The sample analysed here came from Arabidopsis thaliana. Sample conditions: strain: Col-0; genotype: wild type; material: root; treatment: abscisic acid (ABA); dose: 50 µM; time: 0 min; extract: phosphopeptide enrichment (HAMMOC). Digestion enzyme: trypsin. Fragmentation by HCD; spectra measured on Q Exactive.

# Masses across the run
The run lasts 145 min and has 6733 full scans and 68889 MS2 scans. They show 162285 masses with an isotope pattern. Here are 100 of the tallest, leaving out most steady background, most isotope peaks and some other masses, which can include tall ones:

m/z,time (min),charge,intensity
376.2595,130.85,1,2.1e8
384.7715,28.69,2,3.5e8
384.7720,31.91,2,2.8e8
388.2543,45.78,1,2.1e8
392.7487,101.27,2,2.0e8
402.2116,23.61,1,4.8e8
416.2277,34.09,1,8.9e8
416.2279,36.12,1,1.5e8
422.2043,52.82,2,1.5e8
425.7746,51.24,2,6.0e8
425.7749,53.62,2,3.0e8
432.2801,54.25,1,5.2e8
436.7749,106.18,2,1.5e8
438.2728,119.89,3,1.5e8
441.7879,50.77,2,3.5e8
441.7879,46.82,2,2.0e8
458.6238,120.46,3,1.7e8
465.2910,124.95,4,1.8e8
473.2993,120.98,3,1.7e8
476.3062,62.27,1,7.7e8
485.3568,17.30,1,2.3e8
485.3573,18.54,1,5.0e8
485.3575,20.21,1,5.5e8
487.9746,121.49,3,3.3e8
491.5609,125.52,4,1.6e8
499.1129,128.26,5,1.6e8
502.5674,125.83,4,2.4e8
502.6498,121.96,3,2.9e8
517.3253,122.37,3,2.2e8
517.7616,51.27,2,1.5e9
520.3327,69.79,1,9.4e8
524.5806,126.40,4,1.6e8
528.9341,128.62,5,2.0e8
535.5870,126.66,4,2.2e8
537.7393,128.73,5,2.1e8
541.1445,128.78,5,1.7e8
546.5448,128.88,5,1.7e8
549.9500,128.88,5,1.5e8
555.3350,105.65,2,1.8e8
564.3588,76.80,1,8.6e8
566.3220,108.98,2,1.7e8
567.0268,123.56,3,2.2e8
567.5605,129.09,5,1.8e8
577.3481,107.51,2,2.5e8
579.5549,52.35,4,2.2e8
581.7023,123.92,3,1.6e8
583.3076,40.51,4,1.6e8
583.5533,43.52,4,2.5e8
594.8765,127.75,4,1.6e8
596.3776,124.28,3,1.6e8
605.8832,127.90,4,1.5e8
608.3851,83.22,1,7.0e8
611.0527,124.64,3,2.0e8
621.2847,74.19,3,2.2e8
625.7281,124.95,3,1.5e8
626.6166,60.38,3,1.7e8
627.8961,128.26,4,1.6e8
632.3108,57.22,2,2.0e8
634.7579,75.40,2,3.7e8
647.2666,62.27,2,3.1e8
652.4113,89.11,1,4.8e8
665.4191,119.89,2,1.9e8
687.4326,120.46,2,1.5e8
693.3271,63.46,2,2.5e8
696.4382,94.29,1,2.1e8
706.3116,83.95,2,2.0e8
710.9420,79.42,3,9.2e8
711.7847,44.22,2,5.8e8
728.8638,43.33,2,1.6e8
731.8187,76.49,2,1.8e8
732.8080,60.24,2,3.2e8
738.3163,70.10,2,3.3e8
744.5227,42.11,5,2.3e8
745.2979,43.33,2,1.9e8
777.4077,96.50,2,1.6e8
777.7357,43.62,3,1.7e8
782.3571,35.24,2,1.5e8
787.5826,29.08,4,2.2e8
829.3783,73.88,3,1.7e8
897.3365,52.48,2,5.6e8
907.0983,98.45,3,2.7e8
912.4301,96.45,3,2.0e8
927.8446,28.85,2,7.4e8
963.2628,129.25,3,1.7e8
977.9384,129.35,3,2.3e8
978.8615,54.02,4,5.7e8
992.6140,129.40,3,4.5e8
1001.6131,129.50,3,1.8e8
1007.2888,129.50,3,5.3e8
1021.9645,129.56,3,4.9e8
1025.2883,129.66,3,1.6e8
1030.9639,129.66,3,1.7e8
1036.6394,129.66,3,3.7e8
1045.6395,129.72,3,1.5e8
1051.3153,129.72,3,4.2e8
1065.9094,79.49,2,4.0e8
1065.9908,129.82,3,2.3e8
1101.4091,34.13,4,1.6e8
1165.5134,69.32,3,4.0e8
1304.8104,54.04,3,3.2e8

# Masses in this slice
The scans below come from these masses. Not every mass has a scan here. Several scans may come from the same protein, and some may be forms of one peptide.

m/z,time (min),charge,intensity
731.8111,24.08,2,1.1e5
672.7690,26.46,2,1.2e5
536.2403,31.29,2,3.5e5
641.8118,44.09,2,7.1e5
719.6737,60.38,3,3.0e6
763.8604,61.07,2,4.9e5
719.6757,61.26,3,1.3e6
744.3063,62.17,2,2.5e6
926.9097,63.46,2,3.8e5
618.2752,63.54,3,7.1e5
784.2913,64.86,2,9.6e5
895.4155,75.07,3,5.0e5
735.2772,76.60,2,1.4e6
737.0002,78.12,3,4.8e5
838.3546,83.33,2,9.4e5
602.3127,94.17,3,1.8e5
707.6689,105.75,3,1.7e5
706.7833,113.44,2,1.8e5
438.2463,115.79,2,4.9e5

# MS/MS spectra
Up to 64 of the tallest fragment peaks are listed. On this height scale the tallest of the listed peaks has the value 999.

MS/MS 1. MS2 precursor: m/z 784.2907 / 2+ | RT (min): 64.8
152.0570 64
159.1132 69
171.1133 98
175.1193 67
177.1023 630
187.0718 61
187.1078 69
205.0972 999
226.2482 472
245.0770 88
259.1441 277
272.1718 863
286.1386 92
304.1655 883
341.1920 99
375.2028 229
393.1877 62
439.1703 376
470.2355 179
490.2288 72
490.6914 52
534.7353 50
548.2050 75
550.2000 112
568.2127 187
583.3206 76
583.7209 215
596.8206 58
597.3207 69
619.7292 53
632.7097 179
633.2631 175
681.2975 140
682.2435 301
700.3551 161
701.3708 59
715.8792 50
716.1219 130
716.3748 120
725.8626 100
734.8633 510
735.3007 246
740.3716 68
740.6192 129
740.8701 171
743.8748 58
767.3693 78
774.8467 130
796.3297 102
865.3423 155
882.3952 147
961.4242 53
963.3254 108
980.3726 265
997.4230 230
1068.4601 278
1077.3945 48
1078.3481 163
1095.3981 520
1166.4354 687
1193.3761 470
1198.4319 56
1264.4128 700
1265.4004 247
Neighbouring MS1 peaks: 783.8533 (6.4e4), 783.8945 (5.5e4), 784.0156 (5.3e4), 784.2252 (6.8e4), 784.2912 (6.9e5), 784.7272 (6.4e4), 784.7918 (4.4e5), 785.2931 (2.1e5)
Proposed peptide: GFVADDS(+79.97)DIES(+79.97)PR, probability 99%
Fragment matches: 171.1133 is internal VA, 175.1193 is y1, 177.1023 is a2, 187.0718 is internal AD, 205.0972 is b2, 272.1718 is y2, 286.1386 is internal VAD, 304.1655 is b3, 341.1920 is y3-H3PO4, 375.2028 is b4, 439.1703 is y3, 470.2355 is y4-H3PO4, 490.2288 is b5, 490.6914 is y8-H3PO4++, 548.2050 is y9-H3PO4++, 550.2000 is y4-H2O, 568.2127 is y4, 583.3206 is y5-H3PO4, 583.7209 is y10-H3PO4++, 632.7097 is y10++, 681.2975 is y5, 682.2435 is y11++, 735.3007 is precursor-H3PO4++, 796.3297 is y6, 865.3423 is y7-H3PO4, 963.3254 is y7, 980.3726 is y8-H3PO4, 1078.3481 is y8, 1095.3981 is y9-H3PO4, 1166.4354 is y10-H3PO4, 1193.3761 is y9, 1198.4319 is b11-H3PO4, 1264.4128 is y10

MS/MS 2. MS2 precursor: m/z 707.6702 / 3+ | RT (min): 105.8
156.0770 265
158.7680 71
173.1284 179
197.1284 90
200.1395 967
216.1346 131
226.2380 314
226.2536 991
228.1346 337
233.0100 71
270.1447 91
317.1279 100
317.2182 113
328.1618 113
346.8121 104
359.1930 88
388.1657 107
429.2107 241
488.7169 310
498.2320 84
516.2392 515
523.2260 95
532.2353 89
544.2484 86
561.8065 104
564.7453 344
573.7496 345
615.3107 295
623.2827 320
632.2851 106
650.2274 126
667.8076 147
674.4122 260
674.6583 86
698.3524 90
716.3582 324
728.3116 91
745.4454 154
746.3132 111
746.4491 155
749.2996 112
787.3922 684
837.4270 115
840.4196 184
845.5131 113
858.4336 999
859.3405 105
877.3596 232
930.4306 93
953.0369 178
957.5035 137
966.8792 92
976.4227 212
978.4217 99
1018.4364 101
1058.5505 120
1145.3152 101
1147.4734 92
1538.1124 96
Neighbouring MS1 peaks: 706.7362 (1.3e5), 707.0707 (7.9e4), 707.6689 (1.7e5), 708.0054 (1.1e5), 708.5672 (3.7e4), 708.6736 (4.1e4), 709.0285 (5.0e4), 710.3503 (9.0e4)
Proposed peptide: NIC(+57.02)GVDSMVSTVAATVSTTAH, probability 99%
Fragment matches: 156.0770 is y1, 200.1395 is a2, 228.1346 is b2, 317.1279 is internal C(+57.02)GV, 328.1618 is y3, 359.1930 is internal STVA, 388.1657 is b3, 429.2107 is y4, 498.2320 is y5-H2O, 516.2392 is y5, 615.3107 is y6, 698.3524 is y7-H2O, 716.3582 is y7, 728.3116 is b7-H2O, 746.3132 is b7, 787.3922 is y8, 840.4196 is y9-H2O, 858.4336 is y9, 859.3405 is b8-H2O, 877.3596 is b8, 957.5035 is y10, 976.4227 is b9, 1058.5505 is y11, 1147.4734 is b11-NH3

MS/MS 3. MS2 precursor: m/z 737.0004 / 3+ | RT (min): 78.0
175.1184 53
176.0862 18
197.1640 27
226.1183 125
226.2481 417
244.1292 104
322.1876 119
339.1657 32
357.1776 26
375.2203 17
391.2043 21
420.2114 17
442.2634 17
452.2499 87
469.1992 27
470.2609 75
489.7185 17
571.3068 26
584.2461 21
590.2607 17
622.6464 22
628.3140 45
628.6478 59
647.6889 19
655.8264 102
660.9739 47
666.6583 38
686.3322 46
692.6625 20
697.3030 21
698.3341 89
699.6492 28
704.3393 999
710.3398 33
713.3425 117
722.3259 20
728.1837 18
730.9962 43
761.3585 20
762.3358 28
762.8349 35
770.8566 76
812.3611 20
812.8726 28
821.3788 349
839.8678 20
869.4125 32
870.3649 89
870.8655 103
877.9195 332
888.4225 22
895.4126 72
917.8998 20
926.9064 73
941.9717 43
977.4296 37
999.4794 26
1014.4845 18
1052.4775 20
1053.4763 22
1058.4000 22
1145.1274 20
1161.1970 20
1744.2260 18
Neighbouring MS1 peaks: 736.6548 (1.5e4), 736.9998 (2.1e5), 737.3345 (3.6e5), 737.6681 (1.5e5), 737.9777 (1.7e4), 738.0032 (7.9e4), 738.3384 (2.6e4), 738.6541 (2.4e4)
Proposed peptide: (+42.01)-ADKLTDDQITEYRES(+79.97)FR, probability 99%
Fragment matches: 175.1184 is y1, 244.1292 is internal DK, 322.1876 is y2, 339.1657 is b3-H2O, 357.1776 is b3, 391.2043 is y3-H3PO4, 420.2114 is y6-H3PO4++, 442.2634 is a4, 452.2499 is b4-H2O, 469.1992 is y6++, 470.2609 is b4, 571.3068 is b5, 584.2461 is y8++, 655.8264 is y10-H3PO4++, 660.9739 is y15+++, 686.3322 is b6, 704.3393 is precursor-H3PO4+++, 713.3425 is y11-H3PO4++, 730.9962 is precursor-H2O+++, 762.3358 is y11++, 762.8349 is y11++ 13C, 770.8566 is y12-H3PO4++, 821.3788 is y13-H3PO4++, 870.3649 is y13++, 870.8655 is y13++ 13C, 877.9195 is y14-H3PO4++, 895.4126 is b15-H3PO4++, 917.8998 is y14-H2O++, 926.9064 is y14++, 941.9717 is y15-H3PO4++, 999.4794 is y16-H3PO4++

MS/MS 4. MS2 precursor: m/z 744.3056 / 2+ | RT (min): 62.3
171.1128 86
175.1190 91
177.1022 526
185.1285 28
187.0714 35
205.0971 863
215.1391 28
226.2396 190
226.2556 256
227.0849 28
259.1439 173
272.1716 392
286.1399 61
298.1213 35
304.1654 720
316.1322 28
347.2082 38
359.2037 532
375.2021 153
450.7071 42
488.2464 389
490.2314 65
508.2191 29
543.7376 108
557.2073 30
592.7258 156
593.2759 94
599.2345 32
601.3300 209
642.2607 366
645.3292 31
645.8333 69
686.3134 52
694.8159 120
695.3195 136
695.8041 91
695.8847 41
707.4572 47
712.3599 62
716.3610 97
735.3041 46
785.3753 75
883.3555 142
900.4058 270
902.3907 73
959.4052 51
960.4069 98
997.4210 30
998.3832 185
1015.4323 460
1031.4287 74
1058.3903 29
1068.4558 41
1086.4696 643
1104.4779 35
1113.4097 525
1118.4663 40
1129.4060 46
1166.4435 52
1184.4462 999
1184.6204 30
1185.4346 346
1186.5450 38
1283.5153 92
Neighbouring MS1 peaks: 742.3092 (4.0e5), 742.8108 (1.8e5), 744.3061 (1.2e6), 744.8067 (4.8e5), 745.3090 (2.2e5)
Against scan 1, the neutral mass is about 79.97 Da lighter. The peaks in common include scan 1's b2, b3, b4, b5, y1 and y2. Shifted by that mass: scan 1's y3 to 359.2037, y4 to 488.2464, y5 to 601.3300, y6 to 716.3610, y7 to 883.3555.
Proposed peptide: GFVADDS(+79.97)DIESPR, probability 99%
Fragment matches: 171.1128 is internal VA, 175.1190 is y1, 177.1022 is a2, 187.0714 is internal AD, 205.0971 is b2, 272.1716 is y2, 286.1399 is internal VAD, 304.1654 is b3, 347.2082 is a4, 359.2037 is y3, 375.2021 is b4, 450.7071 is y8-H3PO4++, 488.2464 is y4, 490.2314 is b5, 508.2191 is y9-H3PO4++, 543.7376 is y10-H3PO4++, 557.2073 is y9++, 592.7258 is y10++, 593.2759 is y11-H3PO4++, 601.3300 is y5, 642.2607 is y11++, 695.3195 is precursor-H3PO4++, 716.3610 is y6, 735.3041 is precursor-H2O++, 785.3753 is y7-H3PO4, 883.3555 is y7, 900.4058 is y8-H3PO4, 902.3907 is b9-H3PO4, 998.3832 is y8, 1015.4323 is y9-H3PO4, 1031.4287 is b10-H3PO4, 1086.4696 is y10-H3PO4, 1113.4097 is y9, 1118.4663 is b11-H3PO4, 1129.4060 is b10, 1166.4435 is y10-H2O, 1184.4462 is y10, 1283.5153 is y11

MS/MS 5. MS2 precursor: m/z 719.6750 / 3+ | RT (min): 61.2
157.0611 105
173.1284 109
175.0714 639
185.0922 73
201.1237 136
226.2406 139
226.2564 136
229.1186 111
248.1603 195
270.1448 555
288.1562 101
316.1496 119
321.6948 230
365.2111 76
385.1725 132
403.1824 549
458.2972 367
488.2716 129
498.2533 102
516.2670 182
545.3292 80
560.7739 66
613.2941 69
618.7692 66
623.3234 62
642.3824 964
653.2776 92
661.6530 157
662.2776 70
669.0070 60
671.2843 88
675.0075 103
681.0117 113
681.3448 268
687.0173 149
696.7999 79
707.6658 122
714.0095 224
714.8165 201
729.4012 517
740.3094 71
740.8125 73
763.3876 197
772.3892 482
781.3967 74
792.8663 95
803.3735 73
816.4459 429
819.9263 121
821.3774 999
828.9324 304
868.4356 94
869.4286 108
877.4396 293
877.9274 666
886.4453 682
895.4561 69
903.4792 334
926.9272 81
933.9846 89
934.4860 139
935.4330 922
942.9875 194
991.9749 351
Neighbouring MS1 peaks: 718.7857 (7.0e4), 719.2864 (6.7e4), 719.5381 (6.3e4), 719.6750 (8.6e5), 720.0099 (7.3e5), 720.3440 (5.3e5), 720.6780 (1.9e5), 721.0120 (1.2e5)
Proposed peptide: SSLDLGRPS(+79.97)SSSSSSPSPLTK, probability 35% or SSLDLGRPSS(+79.97)SSSSSPSPLTK, probability 30% or SSLDLGRPSSS(+79.97)SSSSPSPLTK, probability 20% or SSLDLGRPSSSS(+79.97)SSSPSPLTK, probability 10%
Fragment matches (top candidate): 157.0611 is b2-H2O, 173.1284 is internal SL-CO, 175.0714 is b2, 185.0922 is internal SP, 201.1237 is internal SL, 229.1186 is internal LD, 248.1603 is y2, 270.1448 is b3-H2O, 288.1562 is b3, 316.1496 is internal SLD, 321.6948 is y6++, 365.2111 is y7++, 385.1725 is b4-H2O, 403.1824 is b4, 458.2972 is y4, 488.2716 is a5, 498.2533 is b5-H2O, 516.2670 is b5, 545.3292 is y5, 618.7692 is b12-H2O++, 642.3824 is y6, 661.6530 is y19+++, 662.2776 is b13-H2O++, 671.2843 is b13++, 687.0173 is precursor-H3PO4+++, 772.3892 is y16-H3PO4++, 792.8663 is y15++, 816.4459 is y8, 821.3774 is y16++, 828.9324 is y17-H3PO4++, 877.9274 is y17++, 886.4453 is y9-NH3, 895.4561 is b9-H3PO4, 903.4792 is y9, 926.9272 is y18-NH3++, 935.4330 is y18++, 942.9875 is y19-H3PO4++, 991.9749 is y19++

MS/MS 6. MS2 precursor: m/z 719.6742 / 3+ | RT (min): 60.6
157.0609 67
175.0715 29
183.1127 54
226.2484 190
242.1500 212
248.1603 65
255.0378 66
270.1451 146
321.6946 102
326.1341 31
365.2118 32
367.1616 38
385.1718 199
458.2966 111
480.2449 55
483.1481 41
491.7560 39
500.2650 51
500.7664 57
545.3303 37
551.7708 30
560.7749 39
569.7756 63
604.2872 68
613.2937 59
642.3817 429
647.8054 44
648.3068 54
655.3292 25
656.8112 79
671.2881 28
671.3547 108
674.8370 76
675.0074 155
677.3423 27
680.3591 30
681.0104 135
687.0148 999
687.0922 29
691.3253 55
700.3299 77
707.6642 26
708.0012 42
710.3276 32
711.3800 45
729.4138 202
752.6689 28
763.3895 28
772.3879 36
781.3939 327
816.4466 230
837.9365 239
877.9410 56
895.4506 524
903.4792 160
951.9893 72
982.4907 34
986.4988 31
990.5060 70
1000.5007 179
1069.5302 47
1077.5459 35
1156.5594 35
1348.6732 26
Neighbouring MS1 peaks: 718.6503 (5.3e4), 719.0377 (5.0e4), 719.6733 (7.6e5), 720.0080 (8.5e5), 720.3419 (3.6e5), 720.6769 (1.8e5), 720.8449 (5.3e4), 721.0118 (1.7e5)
Proposed peptide: SS(+79.97)LDLGRPSSSSSSSPSPLTK, probability 75% or S(+79.97)SLDLGRPSSSSSSSPSPLTK, probability 25%
Fragment matches (top candidate): 157.0609 is b2-H3PO4, 175.0715 is internal SS, 248.1603 is y2, 255.0378 is b2, 270.1451 is b3-H3PO4, 321.6946 is y6++, 365.2118 is y7++, 385.1718 is b4-H3PO4, 458.2966 is y4, 483.1481 is b4, 491.7560 is b10-H3PO4++, 545.3303 is y5, 642.3817 is y6, 671.2881 is b13++, 674.8370 is y14++, 687.0148 is precursor-H3PO4+++, 711.3800 is b7-H3PO4, 729.4138 is y7, 772.3879 is y16-H2O++, 781.3939 is y16++, 816.4466 is y8, 837.9365 is y17++, 895.4506 is y18++, 903.4792 is y9, 951.9893 is y19++, 982.4907 is b10-H3PO4, 986.4988 is y20-H3PO4++, 990.5060 is y10, 1069.5302 is b11-H3PO4, 1077.5459 is y11, 1156.5594 is b12-H3PO4

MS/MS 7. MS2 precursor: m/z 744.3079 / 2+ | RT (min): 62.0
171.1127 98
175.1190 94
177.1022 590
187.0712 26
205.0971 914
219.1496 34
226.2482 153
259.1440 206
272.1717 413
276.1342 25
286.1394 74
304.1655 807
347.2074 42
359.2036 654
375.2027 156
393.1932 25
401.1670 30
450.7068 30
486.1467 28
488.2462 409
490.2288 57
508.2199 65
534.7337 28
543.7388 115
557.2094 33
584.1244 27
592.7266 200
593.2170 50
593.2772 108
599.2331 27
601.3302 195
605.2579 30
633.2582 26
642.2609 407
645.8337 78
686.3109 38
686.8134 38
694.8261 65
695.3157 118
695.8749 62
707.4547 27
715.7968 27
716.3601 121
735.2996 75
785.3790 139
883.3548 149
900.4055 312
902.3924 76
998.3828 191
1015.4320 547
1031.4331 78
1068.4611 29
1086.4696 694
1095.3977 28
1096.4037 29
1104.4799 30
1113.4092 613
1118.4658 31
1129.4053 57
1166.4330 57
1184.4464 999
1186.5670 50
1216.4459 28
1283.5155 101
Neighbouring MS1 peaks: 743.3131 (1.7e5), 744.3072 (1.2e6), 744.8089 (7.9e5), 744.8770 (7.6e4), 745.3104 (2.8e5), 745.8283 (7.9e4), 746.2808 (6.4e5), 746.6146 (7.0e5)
The same precursor as scan 4 and at about the same time. Recurring here: that scan's y7, y8, y9, y9++, y10, y10++, y11 and y11++.
Proposed peptide: GFVADDS(+79.97)DIESPR, probability 99%
Fragment matches: 171.1127 is internal VA, 175.1190 is y1, 177.1022 is a2, 187.0712 is internal AD, 205.0971 is b2, 272.1717 is y2, 286.1394 is internal VAD, 304.1655 is b3, 347.2074 is a4, 359.2036 is y3, 375.2027 is b4, 393.1932 is y7-H3PO4++, 401.1670 is internal VADD, 450.7068 is y8-H3PO4++, 488.2462 is y4, 490.2288 is b5, 508.2199 is y9-H3PO4++, 543.7388 is y10-H3PO4++, 557.2094 is y9++, 592.7266 is y10++, 593.2772 is y11-H3PO4++, 601.3302 is y5, 605.2579 is b6, 633.2582 is y11-H2O++, 642.2609 is y11++, 695.3157 is precursor-H3PO4++, 715.7968 is y12++, 716.3601 is y6, 735.2996 is precursor-H2O++, 785.3790 is y7-H3PO4, 883.3548 is y7, 900.4055 is y8-H3PO4, 902.3924 is b9-H3PO4, 998.3828 is y8, 1015.4320 is y9-H3PO4, 1031.4331 is b10-H3PO4, 1086.4696 is y10-H3PO4, 1095.3977 is y9-H2O, 1096.4037 is y9-H2O 13C, 1113.4092 is y9, 1118.4658 is b11-H3PO4, 1129.4053 is b10, 1166.4330 is y10-H2O, 1184.4464 is y10, 1216.4459 is b11, 1283.5155 is y11

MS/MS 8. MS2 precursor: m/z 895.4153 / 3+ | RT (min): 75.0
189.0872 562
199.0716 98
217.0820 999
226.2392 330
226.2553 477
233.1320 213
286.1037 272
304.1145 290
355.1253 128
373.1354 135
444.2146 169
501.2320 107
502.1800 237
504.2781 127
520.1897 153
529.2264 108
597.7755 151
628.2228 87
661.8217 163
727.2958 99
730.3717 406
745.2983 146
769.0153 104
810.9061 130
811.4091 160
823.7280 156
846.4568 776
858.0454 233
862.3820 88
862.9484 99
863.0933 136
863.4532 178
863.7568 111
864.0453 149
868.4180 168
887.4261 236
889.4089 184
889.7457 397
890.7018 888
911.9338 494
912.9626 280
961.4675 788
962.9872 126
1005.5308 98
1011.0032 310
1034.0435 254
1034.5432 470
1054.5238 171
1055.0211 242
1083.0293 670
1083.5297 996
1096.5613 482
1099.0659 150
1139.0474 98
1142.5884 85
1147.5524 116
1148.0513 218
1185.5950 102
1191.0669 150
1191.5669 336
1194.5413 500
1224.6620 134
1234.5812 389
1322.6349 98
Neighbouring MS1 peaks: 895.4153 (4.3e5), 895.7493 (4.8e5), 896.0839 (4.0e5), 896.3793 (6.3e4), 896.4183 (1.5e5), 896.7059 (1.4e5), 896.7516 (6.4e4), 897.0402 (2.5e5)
Proposed peptide: SESSEGSVVSDAQVKPTVS(+79.97)PESLER, probability 95%
Fragment matches: 189.0872 is a2, 199.0716 is b2-H2O, 217.0820 is b2, 286.1037 is b3-H2O, 304.1145 is b3, 373.1354 is b4-H2O, 502.1800 is b5-H2O, 504.2781 is y4, 520.1897 is b5, 597.7755 is y10++, 661.8217 is y11++, 730.3717 is y6, 745.2983 is b8-H2O, 810.9061 is y14++, 811.4091 is y14++ 13C, 862.3820 is b9, 862.9484 is y16-H3PO4++, 863.4532 is y16-H3PO4++ 13C, 868.4180 is y15++, 889.4089 is precursor-H2O+++, 889.7457 is precursor-NH3+++, 911.9338 is y16++, 961.4675 is y17++, 1005.5308 is y19-H3PO4++, 1011.0032 is y18++, 1034.0435 is y20-H3PO4++, 1034.5432 is y20-H3PO4++ 13C, 1054.5238 is y19++, 1055.0211 is y19++ 13C, 1083.0293 is y20++, 1083.5297 is y20++ 13C, 1096.5613 is y10-H3PO4, 1139.0474 is y21-NH3++, 1147.5524 is y21++, 1148.0513 is y21++ 13C, 1185.5950 is y23-H3PO4++, 1191.0669 is y22++, 1191.5669 is y22++ 13C, 1194.5413 is y10, 1224.6620 is y11-H3PO4, 1234.5812 is y23++, 1322.6349 is y11

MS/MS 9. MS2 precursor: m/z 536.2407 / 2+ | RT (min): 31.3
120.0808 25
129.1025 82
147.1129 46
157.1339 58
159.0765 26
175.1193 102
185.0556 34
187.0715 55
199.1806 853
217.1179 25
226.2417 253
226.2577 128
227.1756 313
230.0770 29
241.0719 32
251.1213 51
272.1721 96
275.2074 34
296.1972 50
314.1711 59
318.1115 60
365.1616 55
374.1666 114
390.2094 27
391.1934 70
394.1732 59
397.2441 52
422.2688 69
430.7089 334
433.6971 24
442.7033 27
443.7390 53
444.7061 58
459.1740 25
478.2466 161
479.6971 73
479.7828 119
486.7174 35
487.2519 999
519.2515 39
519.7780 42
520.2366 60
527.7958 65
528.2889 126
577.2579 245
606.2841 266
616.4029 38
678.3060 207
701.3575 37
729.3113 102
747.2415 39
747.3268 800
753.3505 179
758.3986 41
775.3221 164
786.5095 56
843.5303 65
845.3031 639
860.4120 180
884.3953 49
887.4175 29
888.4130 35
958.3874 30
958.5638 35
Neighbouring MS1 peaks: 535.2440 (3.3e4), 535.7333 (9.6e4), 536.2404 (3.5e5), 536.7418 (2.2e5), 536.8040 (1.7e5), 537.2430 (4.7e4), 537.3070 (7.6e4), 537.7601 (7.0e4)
Proposed peptide: LIS(+79.97)TGESER, probability 99%
Fragment matches: 159.0765 is internal TG, 175.1193 is y1, 187.0715 is internal GE, 199.1806 is a2, 227.1756 is b2, 296.1972 is b3-H3PO4, 374.1666 is y3-NH3, 391.1934 is y3, 394.1732 is b3, 397.2441 is b4-H3PO4, 430.7089 is y8-H3PO4++, 479.6971 is y8++, 487.2519 is precursor-H3PO4++, 520.2366 is y4, 577.2579 is y5, 678.3060 is y6, 747.3268 is y7-H3PO4, 845.3031 is y7, 860.4120 is y8-H3PO4, 958.3874 is y8

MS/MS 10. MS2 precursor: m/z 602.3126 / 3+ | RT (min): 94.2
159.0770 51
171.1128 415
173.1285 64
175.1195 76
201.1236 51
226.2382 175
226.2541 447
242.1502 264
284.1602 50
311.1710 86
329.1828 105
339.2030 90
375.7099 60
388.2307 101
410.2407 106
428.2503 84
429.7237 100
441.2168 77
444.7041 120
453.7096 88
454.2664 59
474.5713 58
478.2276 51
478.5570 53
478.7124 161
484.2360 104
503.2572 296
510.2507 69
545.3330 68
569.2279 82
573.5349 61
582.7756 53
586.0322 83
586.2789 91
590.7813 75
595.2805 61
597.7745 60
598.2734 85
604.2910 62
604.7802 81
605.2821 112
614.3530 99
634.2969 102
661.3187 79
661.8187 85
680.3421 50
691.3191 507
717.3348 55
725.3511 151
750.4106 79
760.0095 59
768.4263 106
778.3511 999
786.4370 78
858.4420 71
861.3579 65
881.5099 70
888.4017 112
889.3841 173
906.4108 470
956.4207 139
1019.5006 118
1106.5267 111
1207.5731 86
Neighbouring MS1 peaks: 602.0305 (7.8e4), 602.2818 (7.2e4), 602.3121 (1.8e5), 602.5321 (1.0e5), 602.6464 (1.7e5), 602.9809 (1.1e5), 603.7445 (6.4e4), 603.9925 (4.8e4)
Proposed peptide: GLASVGLTSLQSGMDNVR, probability 99%
Fragment matches: 159.0770 is internal AS, 171.1128 is b2, 173.1285 is internal SL-CO, 175.1195 is y1, 201.1236 is internal SL, 242.1502 is b3, 311.1710 is b4-H2O, 329.1828 is b4, 388.2307 is y3, 410.2407 is b5-H2O, 428.2503 is b5, 444.7041 is y8-H2O++, 453.7096 is y8++, 503.2572 is y4, 510.2507 is y9++, 595.2805 is y11-H2O++, 604.2910 is y11++, 634.2969 is y5, 680.3421 is y13-H2O++, 691.3191 is y6, 768.4263 is b9-H2O, 778.3511 is y7, 786.4370 is b9, 881.5099 is b10-H2O, 888.4017 is y8-H2O, 889.3841 is y8-NH3, 906.4108 is y8, 1019.5006 is y9, 1106.5267 is y10, 1207.5731 is y11

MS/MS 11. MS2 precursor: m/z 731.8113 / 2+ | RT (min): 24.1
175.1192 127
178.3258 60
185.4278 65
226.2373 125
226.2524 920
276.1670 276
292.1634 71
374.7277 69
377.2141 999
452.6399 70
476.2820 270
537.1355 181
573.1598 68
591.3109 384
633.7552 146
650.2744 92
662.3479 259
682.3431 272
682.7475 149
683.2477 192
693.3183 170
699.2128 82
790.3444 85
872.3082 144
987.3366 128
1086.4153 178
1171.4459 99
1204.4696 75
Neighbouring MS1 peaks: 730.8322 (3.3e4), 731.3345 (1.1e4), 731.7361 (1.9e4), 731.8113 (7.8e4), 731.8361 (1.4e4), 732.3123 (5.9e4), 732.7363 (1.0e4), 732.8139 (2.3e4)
Proposed peptide: KYGEDGC(+47.98)ADVTTR, probability 85%
Fragment matches: 175.1192 is y1, 276.1670 is y2, 292.1634 is b2, 377.2141 is y3, 476.2820 is y4, 591.3109 is y5, 650.2744 is b6, 662.3479 is y6, 872.3082 is b8, 987.3366 is b9, 1086.4153 is b10, 1171.4459 is y11

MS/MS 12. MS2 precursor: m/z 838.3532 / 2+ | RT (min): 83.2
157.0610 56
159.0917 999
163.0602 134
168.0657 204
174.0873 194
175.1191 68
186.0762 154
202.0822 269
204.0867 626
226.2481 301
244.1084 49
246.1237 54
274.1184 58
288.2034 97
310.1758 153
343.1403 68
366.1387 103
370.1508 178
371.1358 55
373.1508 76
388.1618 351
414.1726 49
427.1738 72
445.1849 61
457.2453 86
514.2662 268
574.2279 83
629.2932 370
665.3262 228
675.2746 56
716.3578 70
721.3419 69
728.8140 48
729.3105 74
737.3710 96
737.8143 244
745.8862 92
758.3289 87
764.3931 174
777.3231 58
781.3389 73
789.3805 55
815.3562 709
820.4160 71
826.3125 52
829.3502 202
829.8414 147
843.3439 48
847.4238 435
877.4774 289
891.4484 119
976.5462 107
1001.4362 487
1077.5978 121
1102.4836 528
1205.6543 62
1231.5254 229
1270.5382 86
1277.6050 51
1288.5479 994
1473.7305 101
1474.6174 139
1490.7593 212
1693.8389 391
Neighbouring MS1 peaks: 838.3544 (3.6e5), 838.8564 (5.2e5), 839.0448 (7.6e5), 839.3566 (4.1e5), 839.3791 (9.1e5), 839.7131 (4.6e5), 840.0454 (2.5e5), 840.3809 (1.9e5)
Proposed peptide: NSWGETWGEN(+0.98)GFYK, probability 99%
Fragment matches: 159.0917 is imm. W, 174.0873 is a2, 202.0822 is b2, 244.1084 is internal WG, 246.1237 is internal SW-CO, 274.1184 is internal SW, 310.1758 is y2, 370.1508 is b3-H2O, 371.1358 is b3-NH3, 373.1508 is internal WGE, 388.1618 is b3, 427.1738 is b4-H2O, 445.1849 is b4, 457.2453 is y3, 514.2662 is y4, 574.2279 is b5, 629.2932 is y5, 675.2746 is b6, 728.8140 is y12-H2O++, 729.3105 is y12-NH3++, 737.8143 is y12++, 758.3289 is y6, 781.3389 is y13++, 815.3562 is y7, 829.3502 is precursor-H2O++, 829.8414 is precursor-NH3++, 843.3439 is b7-H2O, 1001.4362 is y8, 1102.4836 is y9, 1231.5254 is y10, 1270.5382 is y11-H2O, 1288.5479 is y11, 1474.6174 is y12

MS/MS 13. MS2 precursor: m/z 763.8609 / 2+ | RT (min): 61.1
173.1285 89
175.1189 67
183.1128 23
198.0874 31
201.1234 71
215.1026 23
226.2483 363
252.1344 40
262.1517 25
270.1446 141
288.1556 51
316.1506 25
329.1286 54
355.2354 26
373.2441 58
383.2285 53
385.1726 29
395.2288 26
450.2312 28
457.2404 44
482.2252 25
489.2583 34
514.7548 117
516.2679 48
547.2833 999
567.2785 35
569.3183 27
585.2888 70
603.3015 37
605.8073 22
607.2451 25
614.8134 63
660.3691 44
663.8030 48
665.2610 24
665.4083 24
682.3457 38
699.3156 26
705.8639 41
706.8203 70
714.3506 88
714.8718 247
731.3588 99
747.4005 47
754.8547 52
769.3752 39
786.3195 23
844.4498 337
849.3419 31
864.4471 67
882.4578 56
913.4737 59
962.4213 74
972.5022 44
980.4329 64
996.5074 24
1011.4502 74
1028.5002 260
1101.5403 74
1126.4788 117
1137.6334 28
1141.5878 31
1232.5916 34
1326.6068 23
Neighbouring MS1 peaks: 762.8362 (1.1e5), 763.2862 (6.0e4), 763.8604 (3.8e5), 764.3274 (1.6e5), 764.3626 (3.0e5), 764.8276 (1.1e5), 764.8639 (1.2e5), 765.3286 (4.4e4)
Proposed peptide: LSSIDS(+79.97)PSIPSTSR, probability 99%
Fragment matches: 173.1285 is a2, 175.1189 is y1, 183.1128 is b2-H2O, 201.1234 is b2, 262.1517 is y2, 270.1446 is b3-H2O, 288.1556 is b3, 316.1506 is internal SID, 383.2285 is b4-H2O, 395.2288 is internal PSIP, 450.2312 is y4, 457.2404 is y9-H3PO4++, 514.7548 is y10-H3PO4++, 516.2679 is b5, 547.2833 is y5, 585.2888 is b6-H3PO4, 614.8134 is y12-H3PO4++, 660.3691 is y6, 663.8030 is y12++, 665.2610 is b6-H2O, 682.3457 is b7-H3PO4, 714.8718 is precursor-H3PO4++, 747.4005 is y7, 754.8547 is precursor-H2O++, 769.3752 is b8-H3PO4, 844.4498 is y8, 849.3419 is b8-H2O, 882.4578 is b9-H3PO4, 913.4737 is y9-H3PO4, 962.4213 is b9-H2O, 980.4329 is b9, 1011.4502 is y9, 1028.5002 is y10-H3PO4, 1126.4788 is y10, 1141.5878 is y11-H3PO4, 1326.6068 is y12

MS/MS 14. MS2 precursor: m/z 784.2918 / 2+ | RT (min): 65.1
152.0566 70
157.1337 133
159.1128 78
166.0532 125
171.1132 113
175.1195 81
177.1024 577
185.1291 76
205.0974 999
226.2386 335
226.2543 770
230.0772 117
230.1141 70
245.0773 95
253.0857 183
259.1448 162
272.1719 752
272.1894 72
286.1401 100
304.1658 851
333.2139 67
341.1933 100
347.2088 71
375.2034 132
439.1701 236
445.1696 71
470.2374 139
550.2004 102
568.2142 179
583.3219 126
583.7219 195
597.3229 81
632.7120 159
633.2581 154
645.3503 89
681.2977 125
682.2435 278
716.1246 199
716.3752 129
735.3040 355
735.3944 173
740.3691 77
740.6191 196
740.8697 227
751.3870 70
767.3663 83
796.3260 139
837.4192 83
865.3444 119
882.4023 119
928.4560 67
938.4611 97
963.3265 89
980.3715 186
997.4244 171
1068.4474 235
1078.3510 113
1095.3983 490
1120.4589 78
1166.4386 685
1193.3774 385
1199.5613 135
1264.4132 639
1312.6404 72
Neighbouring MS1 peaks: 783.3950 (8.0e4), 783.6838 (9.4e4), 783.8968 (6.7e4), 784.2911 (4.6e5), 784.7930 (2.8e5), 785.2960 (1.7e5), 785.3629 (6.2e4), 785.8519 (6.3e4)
The same precursor as scan 1 and at about the same time. Shared peaks include scan 1's y5, y6, y7, y8, y9, y10, y10++ and y11++.
Proposed peptide: GFVADDS(+79.97)DIES(+79.97)PR, probability 99%
Fragment matches: 171.1132 is internal VA, 175.1195 is y1, 177.1024 is a2, 205.0974 is b2, 272.1719 is y2, 286.1401 is internal VAD, 304.1658 is b3, 341.1933 is y3-H3PO4, 347.2088 is a4, 375.2034 is b4, 439.1701 is y3, 470.2374 is y4-H3PO4, 550.2004 is y4-H2O, 568.2142 is y4, 583.3219 is y5-H3PO4, 583.7219 is y10-H3PO4++, 632.7120 is y10++, 633.2581 is y11-H3PO4++, 681.2977 is y5, 682.2435 is y11++, 735.3040 is precursor-H3PO4++, 796.3260 is y6, 865.3444 is y7-H3PO4, 963.3265 is y7, 980.3715 is y8-H3PO4, 1078.3510 is y8, 1095.3983 is y9-H3PO4, 1166.4386 is y10-H3PO4, 1193.3774 is y9, 1264.4132 is y10

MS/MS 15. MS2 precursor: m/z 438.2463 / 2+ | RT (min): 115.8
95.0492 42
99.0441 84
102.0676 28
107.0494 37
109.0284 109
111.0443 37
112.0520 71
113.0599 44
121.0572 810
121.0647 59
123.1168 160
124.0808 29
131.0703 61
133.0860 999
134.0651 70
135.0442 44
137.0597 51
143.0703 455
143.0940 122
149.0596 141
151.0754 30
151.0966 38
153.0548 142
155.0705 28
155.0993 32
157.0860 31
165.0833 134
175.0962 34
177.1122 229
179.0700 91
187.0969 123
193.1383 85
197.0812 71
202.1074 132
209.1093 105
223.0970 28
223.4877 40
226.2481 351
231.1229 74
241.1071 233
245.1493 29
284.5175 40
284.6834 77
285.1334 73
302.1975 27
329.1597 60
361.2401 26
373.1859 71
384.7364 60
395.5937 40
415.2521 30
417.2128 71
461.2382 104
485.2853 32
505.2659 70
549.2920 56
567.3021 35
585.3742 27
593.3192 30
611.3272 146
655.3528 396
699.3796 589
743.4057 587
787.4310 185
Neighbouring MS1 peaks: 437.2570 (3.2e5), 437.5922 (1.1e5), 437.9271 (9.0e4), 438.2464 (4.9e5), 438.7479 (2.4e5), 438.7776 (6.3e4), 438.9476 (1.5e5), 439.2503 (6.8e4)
Proposed peptide: none found

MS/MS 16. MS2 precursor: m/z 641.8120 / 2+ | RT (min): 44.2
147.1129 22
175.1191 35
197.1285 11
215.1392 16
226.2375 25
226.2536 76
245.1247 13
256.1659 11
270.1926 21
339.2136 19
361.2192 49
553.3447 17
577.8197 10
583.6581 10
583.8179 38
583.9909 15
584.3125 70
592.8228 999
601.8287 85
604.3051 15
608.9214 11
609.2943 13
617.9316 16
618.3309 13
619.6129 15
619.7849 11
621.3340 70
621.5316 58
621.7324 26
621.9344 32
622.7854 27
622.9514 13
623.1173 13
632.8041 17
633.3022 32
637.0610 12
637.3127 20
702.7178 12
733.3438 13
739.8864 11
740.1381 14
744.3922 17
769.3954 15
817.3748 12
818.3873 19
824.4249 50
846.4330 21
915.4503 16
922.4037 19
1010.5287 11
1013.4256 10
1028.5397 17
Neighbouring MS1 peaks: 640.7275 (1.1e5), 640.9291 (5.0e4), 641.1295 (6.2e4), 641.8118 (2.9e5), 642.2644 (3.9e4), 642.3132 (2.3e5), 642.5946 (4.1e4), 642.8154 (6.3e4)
Proposed peptide: RLS(+79.97)LEQDVSR, probability 99%
Fragment matches: 175.1191 is y1, 245.1247 is y2-NH3, 270.1926 is b2, 339.2136 is b3-H3PO4, 361.2192 is y3, 592.8228 is precursor-H3PO4++, 604.3051 is y5, 632.8041 is precursor-H2O++, 633.3022 is precursor-NH3++, 733.3438 is y6, 824.4249 is b7-H3PO4, 846.4330 is y7, 915.4503 is y8-H3PO4, 922.4037 is b7, 1010.5287 is b9-H3PO4, 1013.4256 is y8, 1028.5397 is y9-H3PO4

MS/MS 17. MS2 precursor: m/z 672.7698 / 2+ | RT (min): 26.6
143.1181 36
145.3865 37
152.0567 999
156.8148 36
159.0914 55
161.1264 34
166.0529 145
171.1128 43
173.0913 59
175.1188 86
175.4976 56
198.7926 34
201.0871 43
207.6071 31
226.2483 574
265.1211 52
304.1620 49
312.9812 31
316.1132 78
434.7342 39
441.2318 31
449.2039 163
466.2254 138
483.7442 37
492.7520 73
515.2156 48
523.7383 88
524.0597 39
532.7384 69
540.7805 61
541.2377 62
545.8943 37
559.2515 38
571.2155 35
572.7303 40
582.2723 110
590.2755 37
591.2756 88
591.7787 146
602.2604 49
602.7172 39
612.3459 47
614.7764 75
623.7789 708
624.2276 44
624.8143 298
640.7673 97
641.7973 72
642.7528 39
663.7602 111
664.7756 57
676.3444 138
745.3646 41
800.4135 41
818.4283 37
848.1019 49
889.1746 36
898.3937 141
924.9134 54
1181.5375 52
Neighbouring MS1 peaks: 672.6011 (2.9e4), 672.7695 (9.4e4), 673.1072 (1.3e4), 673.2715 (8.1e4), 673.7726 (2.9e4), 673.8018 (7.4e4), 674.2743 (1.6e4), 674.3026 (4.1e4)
Proposed peptide: AEDWS(+79.97)PM(+15.99)KER, probability 85%
Fragment matches: 159.0914 is imm. W, 173.0913 is a2, 175.1188 is y1, 201.0871 is b2, 304.1620 is y2, 316.1132 is b3, 466.2254 is y7-H3PO4++, 515.2156 is y7++, 523.7383 is y8-H3PO4++, 571.2155 is b5-H3PO4, 572.7303 is y8++, 612.3459 is y5-CH4SO, 623.7789 is precursor-H3PO4++, 640.7673 is precursor-CH4SO++, 663.7602 is precursor-H2O++, 676.3444 is y5, 745.3646 is y6-H3PO4

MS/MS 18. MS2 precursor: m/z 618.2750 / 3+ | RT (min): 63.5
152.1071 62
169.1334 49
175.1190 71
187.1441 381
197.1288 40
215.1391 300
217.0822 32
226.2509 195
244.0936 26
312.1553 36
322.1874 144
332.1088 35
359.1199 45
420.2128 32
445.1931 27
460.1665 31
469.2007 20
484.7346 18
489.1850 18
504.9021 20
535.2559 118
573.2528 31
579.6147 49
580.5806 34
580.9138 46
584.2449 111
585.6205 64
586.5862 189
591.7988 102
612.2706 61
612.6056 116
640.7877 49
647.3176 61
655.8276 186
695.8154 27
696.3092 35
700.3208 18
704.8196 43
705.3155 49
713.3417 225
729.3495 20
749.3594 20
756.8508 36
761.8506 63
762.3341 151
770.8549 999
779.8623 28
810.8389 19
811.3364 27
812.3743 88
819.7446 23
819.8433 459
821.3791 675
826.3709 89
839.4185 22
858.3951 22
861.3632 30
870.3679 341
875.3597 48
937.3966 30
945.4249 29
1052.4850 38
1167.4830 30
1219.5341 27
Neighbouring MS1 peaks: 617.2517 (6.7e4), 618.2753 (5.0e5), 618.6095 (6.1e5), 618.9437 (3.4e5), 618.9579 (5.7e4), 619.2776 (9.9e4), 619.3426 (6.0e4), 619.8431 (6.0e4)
Against scan 3, this peptide measures about 356.18 Da lighter. The peaks in common include that scan's y1, y2, y6++, y8++, y11++ and y13++.
Proposed peptide: LTDDQITEYRES(+79.97)FR, probability 99%
Fragment matches: 175.1190 is y1, 187.1441 is a2, 197.1288 is b2-H2O, 215.1391 is b2, 217.0822 is internal TD, 244.0936 is internal DQ, 312.1553 is b3-H2O, 322.1874 is y2, 332.1088 is internal TDD, 359.1199 is internal DDQ, 420.2128 is y6-H3PO4++, 445.1931 is b4, 460.1665 is internal TDDQ, 469.2007 is y6++, 484.7346 is y7-H3PO4++, 489.1850 is y3, 535.2559 is y8-H3PO4++, 573.2528 is b5, 580.5806 is y13+++, 580.9138 is y13+++ 13C, 584.2449 is y8++, 585.6205 is precursor-H3PO4+++, 591.7988 is y9-H3PO4++, 612.2706 is precursor-H2O+++, 612.6056 is precursor-NH3+++, 640.7877 is y9++, 655.8276 is y10-H3PO4++, 695.8154 is y10-H2O++, 696.3092 is y10-NH3++, 704.8196 is y10++, 705.3155 is y10++ 13C, 713.3417 is y11-H3PO4++, 762.3341 is y11++, 770.8549 is y12-H3PO4++, 810.8389 is y12-H2O++, 811.3364 is y12-NH3++, 819.8433 is y12++, 821.3791 is y13-H3PO4++, 839.4185 is y6-H3PO4, 861.3632 is y13-H2O++, 870.3679 is y13++, 937.3966 is y6, 1167.4830 is y8

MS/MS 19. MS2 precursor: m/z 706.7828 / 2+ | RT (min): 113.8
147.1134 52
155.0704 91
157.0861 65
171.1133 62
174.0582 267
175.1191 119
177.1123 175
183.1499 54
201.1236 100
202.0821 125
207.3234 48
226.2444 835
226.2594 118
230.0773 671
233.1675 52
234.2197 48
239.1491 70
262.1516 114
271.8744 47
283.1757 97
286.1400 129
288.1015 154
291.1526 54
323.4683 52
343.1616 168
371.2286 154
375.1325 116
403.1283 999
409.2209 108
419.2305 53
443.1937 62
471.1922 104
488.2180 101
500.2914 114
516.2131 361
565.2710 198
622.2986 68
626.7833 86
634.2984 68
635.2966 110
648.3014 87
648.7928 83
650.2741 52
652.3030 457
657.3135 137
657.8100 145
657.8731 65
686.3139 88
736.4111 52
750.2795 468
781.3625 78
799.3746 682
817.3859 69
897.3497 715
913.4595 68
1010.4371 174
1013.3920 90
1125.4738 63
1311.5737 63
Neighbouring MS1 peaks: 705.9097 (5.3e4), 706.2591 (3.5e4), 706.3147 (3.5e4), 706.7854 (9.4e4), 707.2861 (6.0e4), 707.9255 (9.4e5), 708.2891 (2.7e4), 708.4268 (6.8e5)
Proposed peptide: (+42.01)-MNDLFSSS(+79.97)FSR, probability 65% or (+42.01)-MNDLFSS(+79.97)SFSR, probability 30%
Fragment matches (top candidate): 174.0582 is b1, 175.1191 is y1, 202.0821 is internal ND-CO, 230.0773 is internal ND, 262.1516 is y2, 288.1015 is b2, 343.1616 is internal NDL, 375.1325 is a3, 403.1283 is b3, 409.2209 is y3, 488.2180 is a4, 516.2131 is b4, 565.2710 is y5-H3PO4, 652.3030 is y6-H3PO4, 750.2795 is y6, 799.3746 is y7-H3PO4, 897.3497 is y7, 1010.4371 is y8, 1125.4738 is y9

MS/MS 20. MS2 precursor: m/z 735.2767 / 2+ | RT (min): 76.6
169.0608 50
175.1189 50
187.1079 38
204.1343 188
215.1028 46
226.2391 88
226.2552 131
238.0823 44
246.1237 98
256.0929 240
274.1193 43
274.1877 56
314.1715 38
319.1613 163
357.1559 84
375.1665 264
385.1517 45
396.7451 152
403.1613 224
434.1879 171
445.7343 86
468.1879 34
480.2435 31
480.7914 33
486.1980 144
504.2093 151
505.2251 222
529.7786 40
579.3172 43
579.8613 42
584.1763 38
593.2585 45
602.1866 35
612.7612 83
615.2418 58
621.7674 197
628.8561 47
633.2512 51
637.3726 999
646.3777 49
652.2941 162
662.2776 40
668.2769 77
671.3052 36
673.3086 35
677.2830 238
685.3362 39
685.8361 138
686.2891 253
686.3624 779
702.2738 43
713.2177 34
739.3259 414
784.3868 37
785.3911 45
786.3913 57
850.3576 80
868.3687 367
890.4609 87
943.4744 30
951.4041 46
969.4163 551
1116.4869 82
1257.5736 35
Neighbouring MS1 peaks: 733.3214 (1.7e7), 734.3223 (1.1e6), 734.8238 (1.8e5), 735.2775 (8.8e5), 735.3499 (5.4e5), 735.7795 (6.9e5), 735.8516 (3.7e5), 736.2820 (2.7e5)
Proposed peptide: (+42.01)-SGS(+79.97)FTESFADDGK, probability 98%
Fragment matches: 169.0608 is b2-H2O, 187.1079 is y2-NH3, 204.1343 is y2, 256.0929 is b3-H3PO4, 319.1613 is y3, 403.1613 is b4-H3PO4, 434.1879 is y4, 504.2093 is b5-H3PO4, 505.2251 is y5, 584.1763 is b5-H2O, 593.2585 is y11-H3PO4++, 602.1866 is b5, 621.7674 is y12-H3PO4++, 633.2512 is b6-H3PO4, 652.2941 is y6, 686.2891 is precursor-H3PO4++, 713.2177 is b6-H2O, 739.3259 is y7, 850.3576 is y8-H2O, 868.3687 is y8, 951.4041 is y9-H2O, 969.4163 is y9, 1116.4869 is y10

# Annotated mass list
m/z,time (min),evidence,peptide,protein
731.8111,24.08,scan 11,KYGEDGC(+47.98)ADVTTR,NIR1
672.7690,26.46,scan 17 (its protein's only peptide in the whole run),AEDWS(+79.97)PM(+15.99)KER,hypothetical protein (A0A7G2EPX3) (rests on one peptide)
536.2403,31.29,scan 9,LIS(+79.97)TGESER,SYP121
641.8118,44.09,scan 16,RLS(+79.97)LEQDVSR,ROPGAP7
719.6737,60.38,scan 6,SS(+79.97)LDLGRPSSSSSSSPSPLTK (site uncertain),VPS54
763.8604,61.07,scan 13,LSSIDS(+79.97)PSIPSTSR,ROPGAP7
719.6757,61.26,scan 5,SSLDLGRPS(+79.97)SSSSSSPSPLTK (site uncertain),VPS54
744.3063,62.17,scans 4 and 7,GFVADDS(+79.97)DIESPR,ROPGAP7
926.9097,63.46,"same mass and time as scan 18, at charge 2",LTDDQITEYRES(+79.97)FR,CML12
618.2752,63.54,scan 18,LTDDQITEYRES(+79.97)FR,CML12
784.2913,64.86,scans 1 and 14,GFVADDS(+79.97)DIES(+79.97)PR,ROPGAP7
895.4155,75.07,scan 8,SESSEGSVVSDAQVKPTVS(+79.97)PESLER,VPS54
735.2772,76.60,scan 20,(+42.01)-SGS(+79.97)FTESFADDGK,ATG11
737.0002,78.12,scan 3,(+42.01)-ADKLTDDQITEYRES(+79.97)FR,CML12
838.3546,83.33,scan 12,NSWGETWGEN(+0.98)GFYK,RD19A
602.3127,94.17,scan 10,GLASVGLTSLQSGMDNVR,NIR1
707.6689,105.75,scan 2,NIC(+57.02)GVDSMVSTVAATVSTTAH,RD19A
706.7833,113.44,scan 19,(+42.01)-MNDLFSSS(+79.97)FSR (site uncertain),SYP121
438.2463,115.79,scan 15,not assigned,-

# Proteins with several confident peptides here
- Scans 1, 4, 7, 13, 14 and 16: 3 peptides of Rho GTPase-activating protein 7 (ROPGAP7, Q8RWQ4). These scans cover residues 441-453, 614-623 and 790-803 of its 870 residues.
- Scans 2 and 12: 2 peptides of Cysteine protease RD19A (RD19A, P43296). These scans cover residues 329-342 and 348-368 of its 368 residues.
- Scans 3 and 18: 2 peptides of Calmodulin-like protein 12 (CML12, P25071). These scans cover residues 2-18 of its 324 residues.
- Scans 5, 6 and 8: 2 peptides of Vacuolar protein sorting-associated protein 54, chloroplastic (VPS54, F4JT76). These scans cover residues 18-38 and 718-742 of its 1034 residues.
- Scans 9 and 19: 2 peptides of Syntaxin-121 (SYP121, Q9ZSD4). These scans cover residues 1-11 and 188-196 of its 346 residues.
- Scans 10 and 11: 2 peptides of Ferredoxin--nitrite reductase, chloroplastic (NIR1, Q39161). These scans cover residues 154-166 and 185-202 of its 586 residues.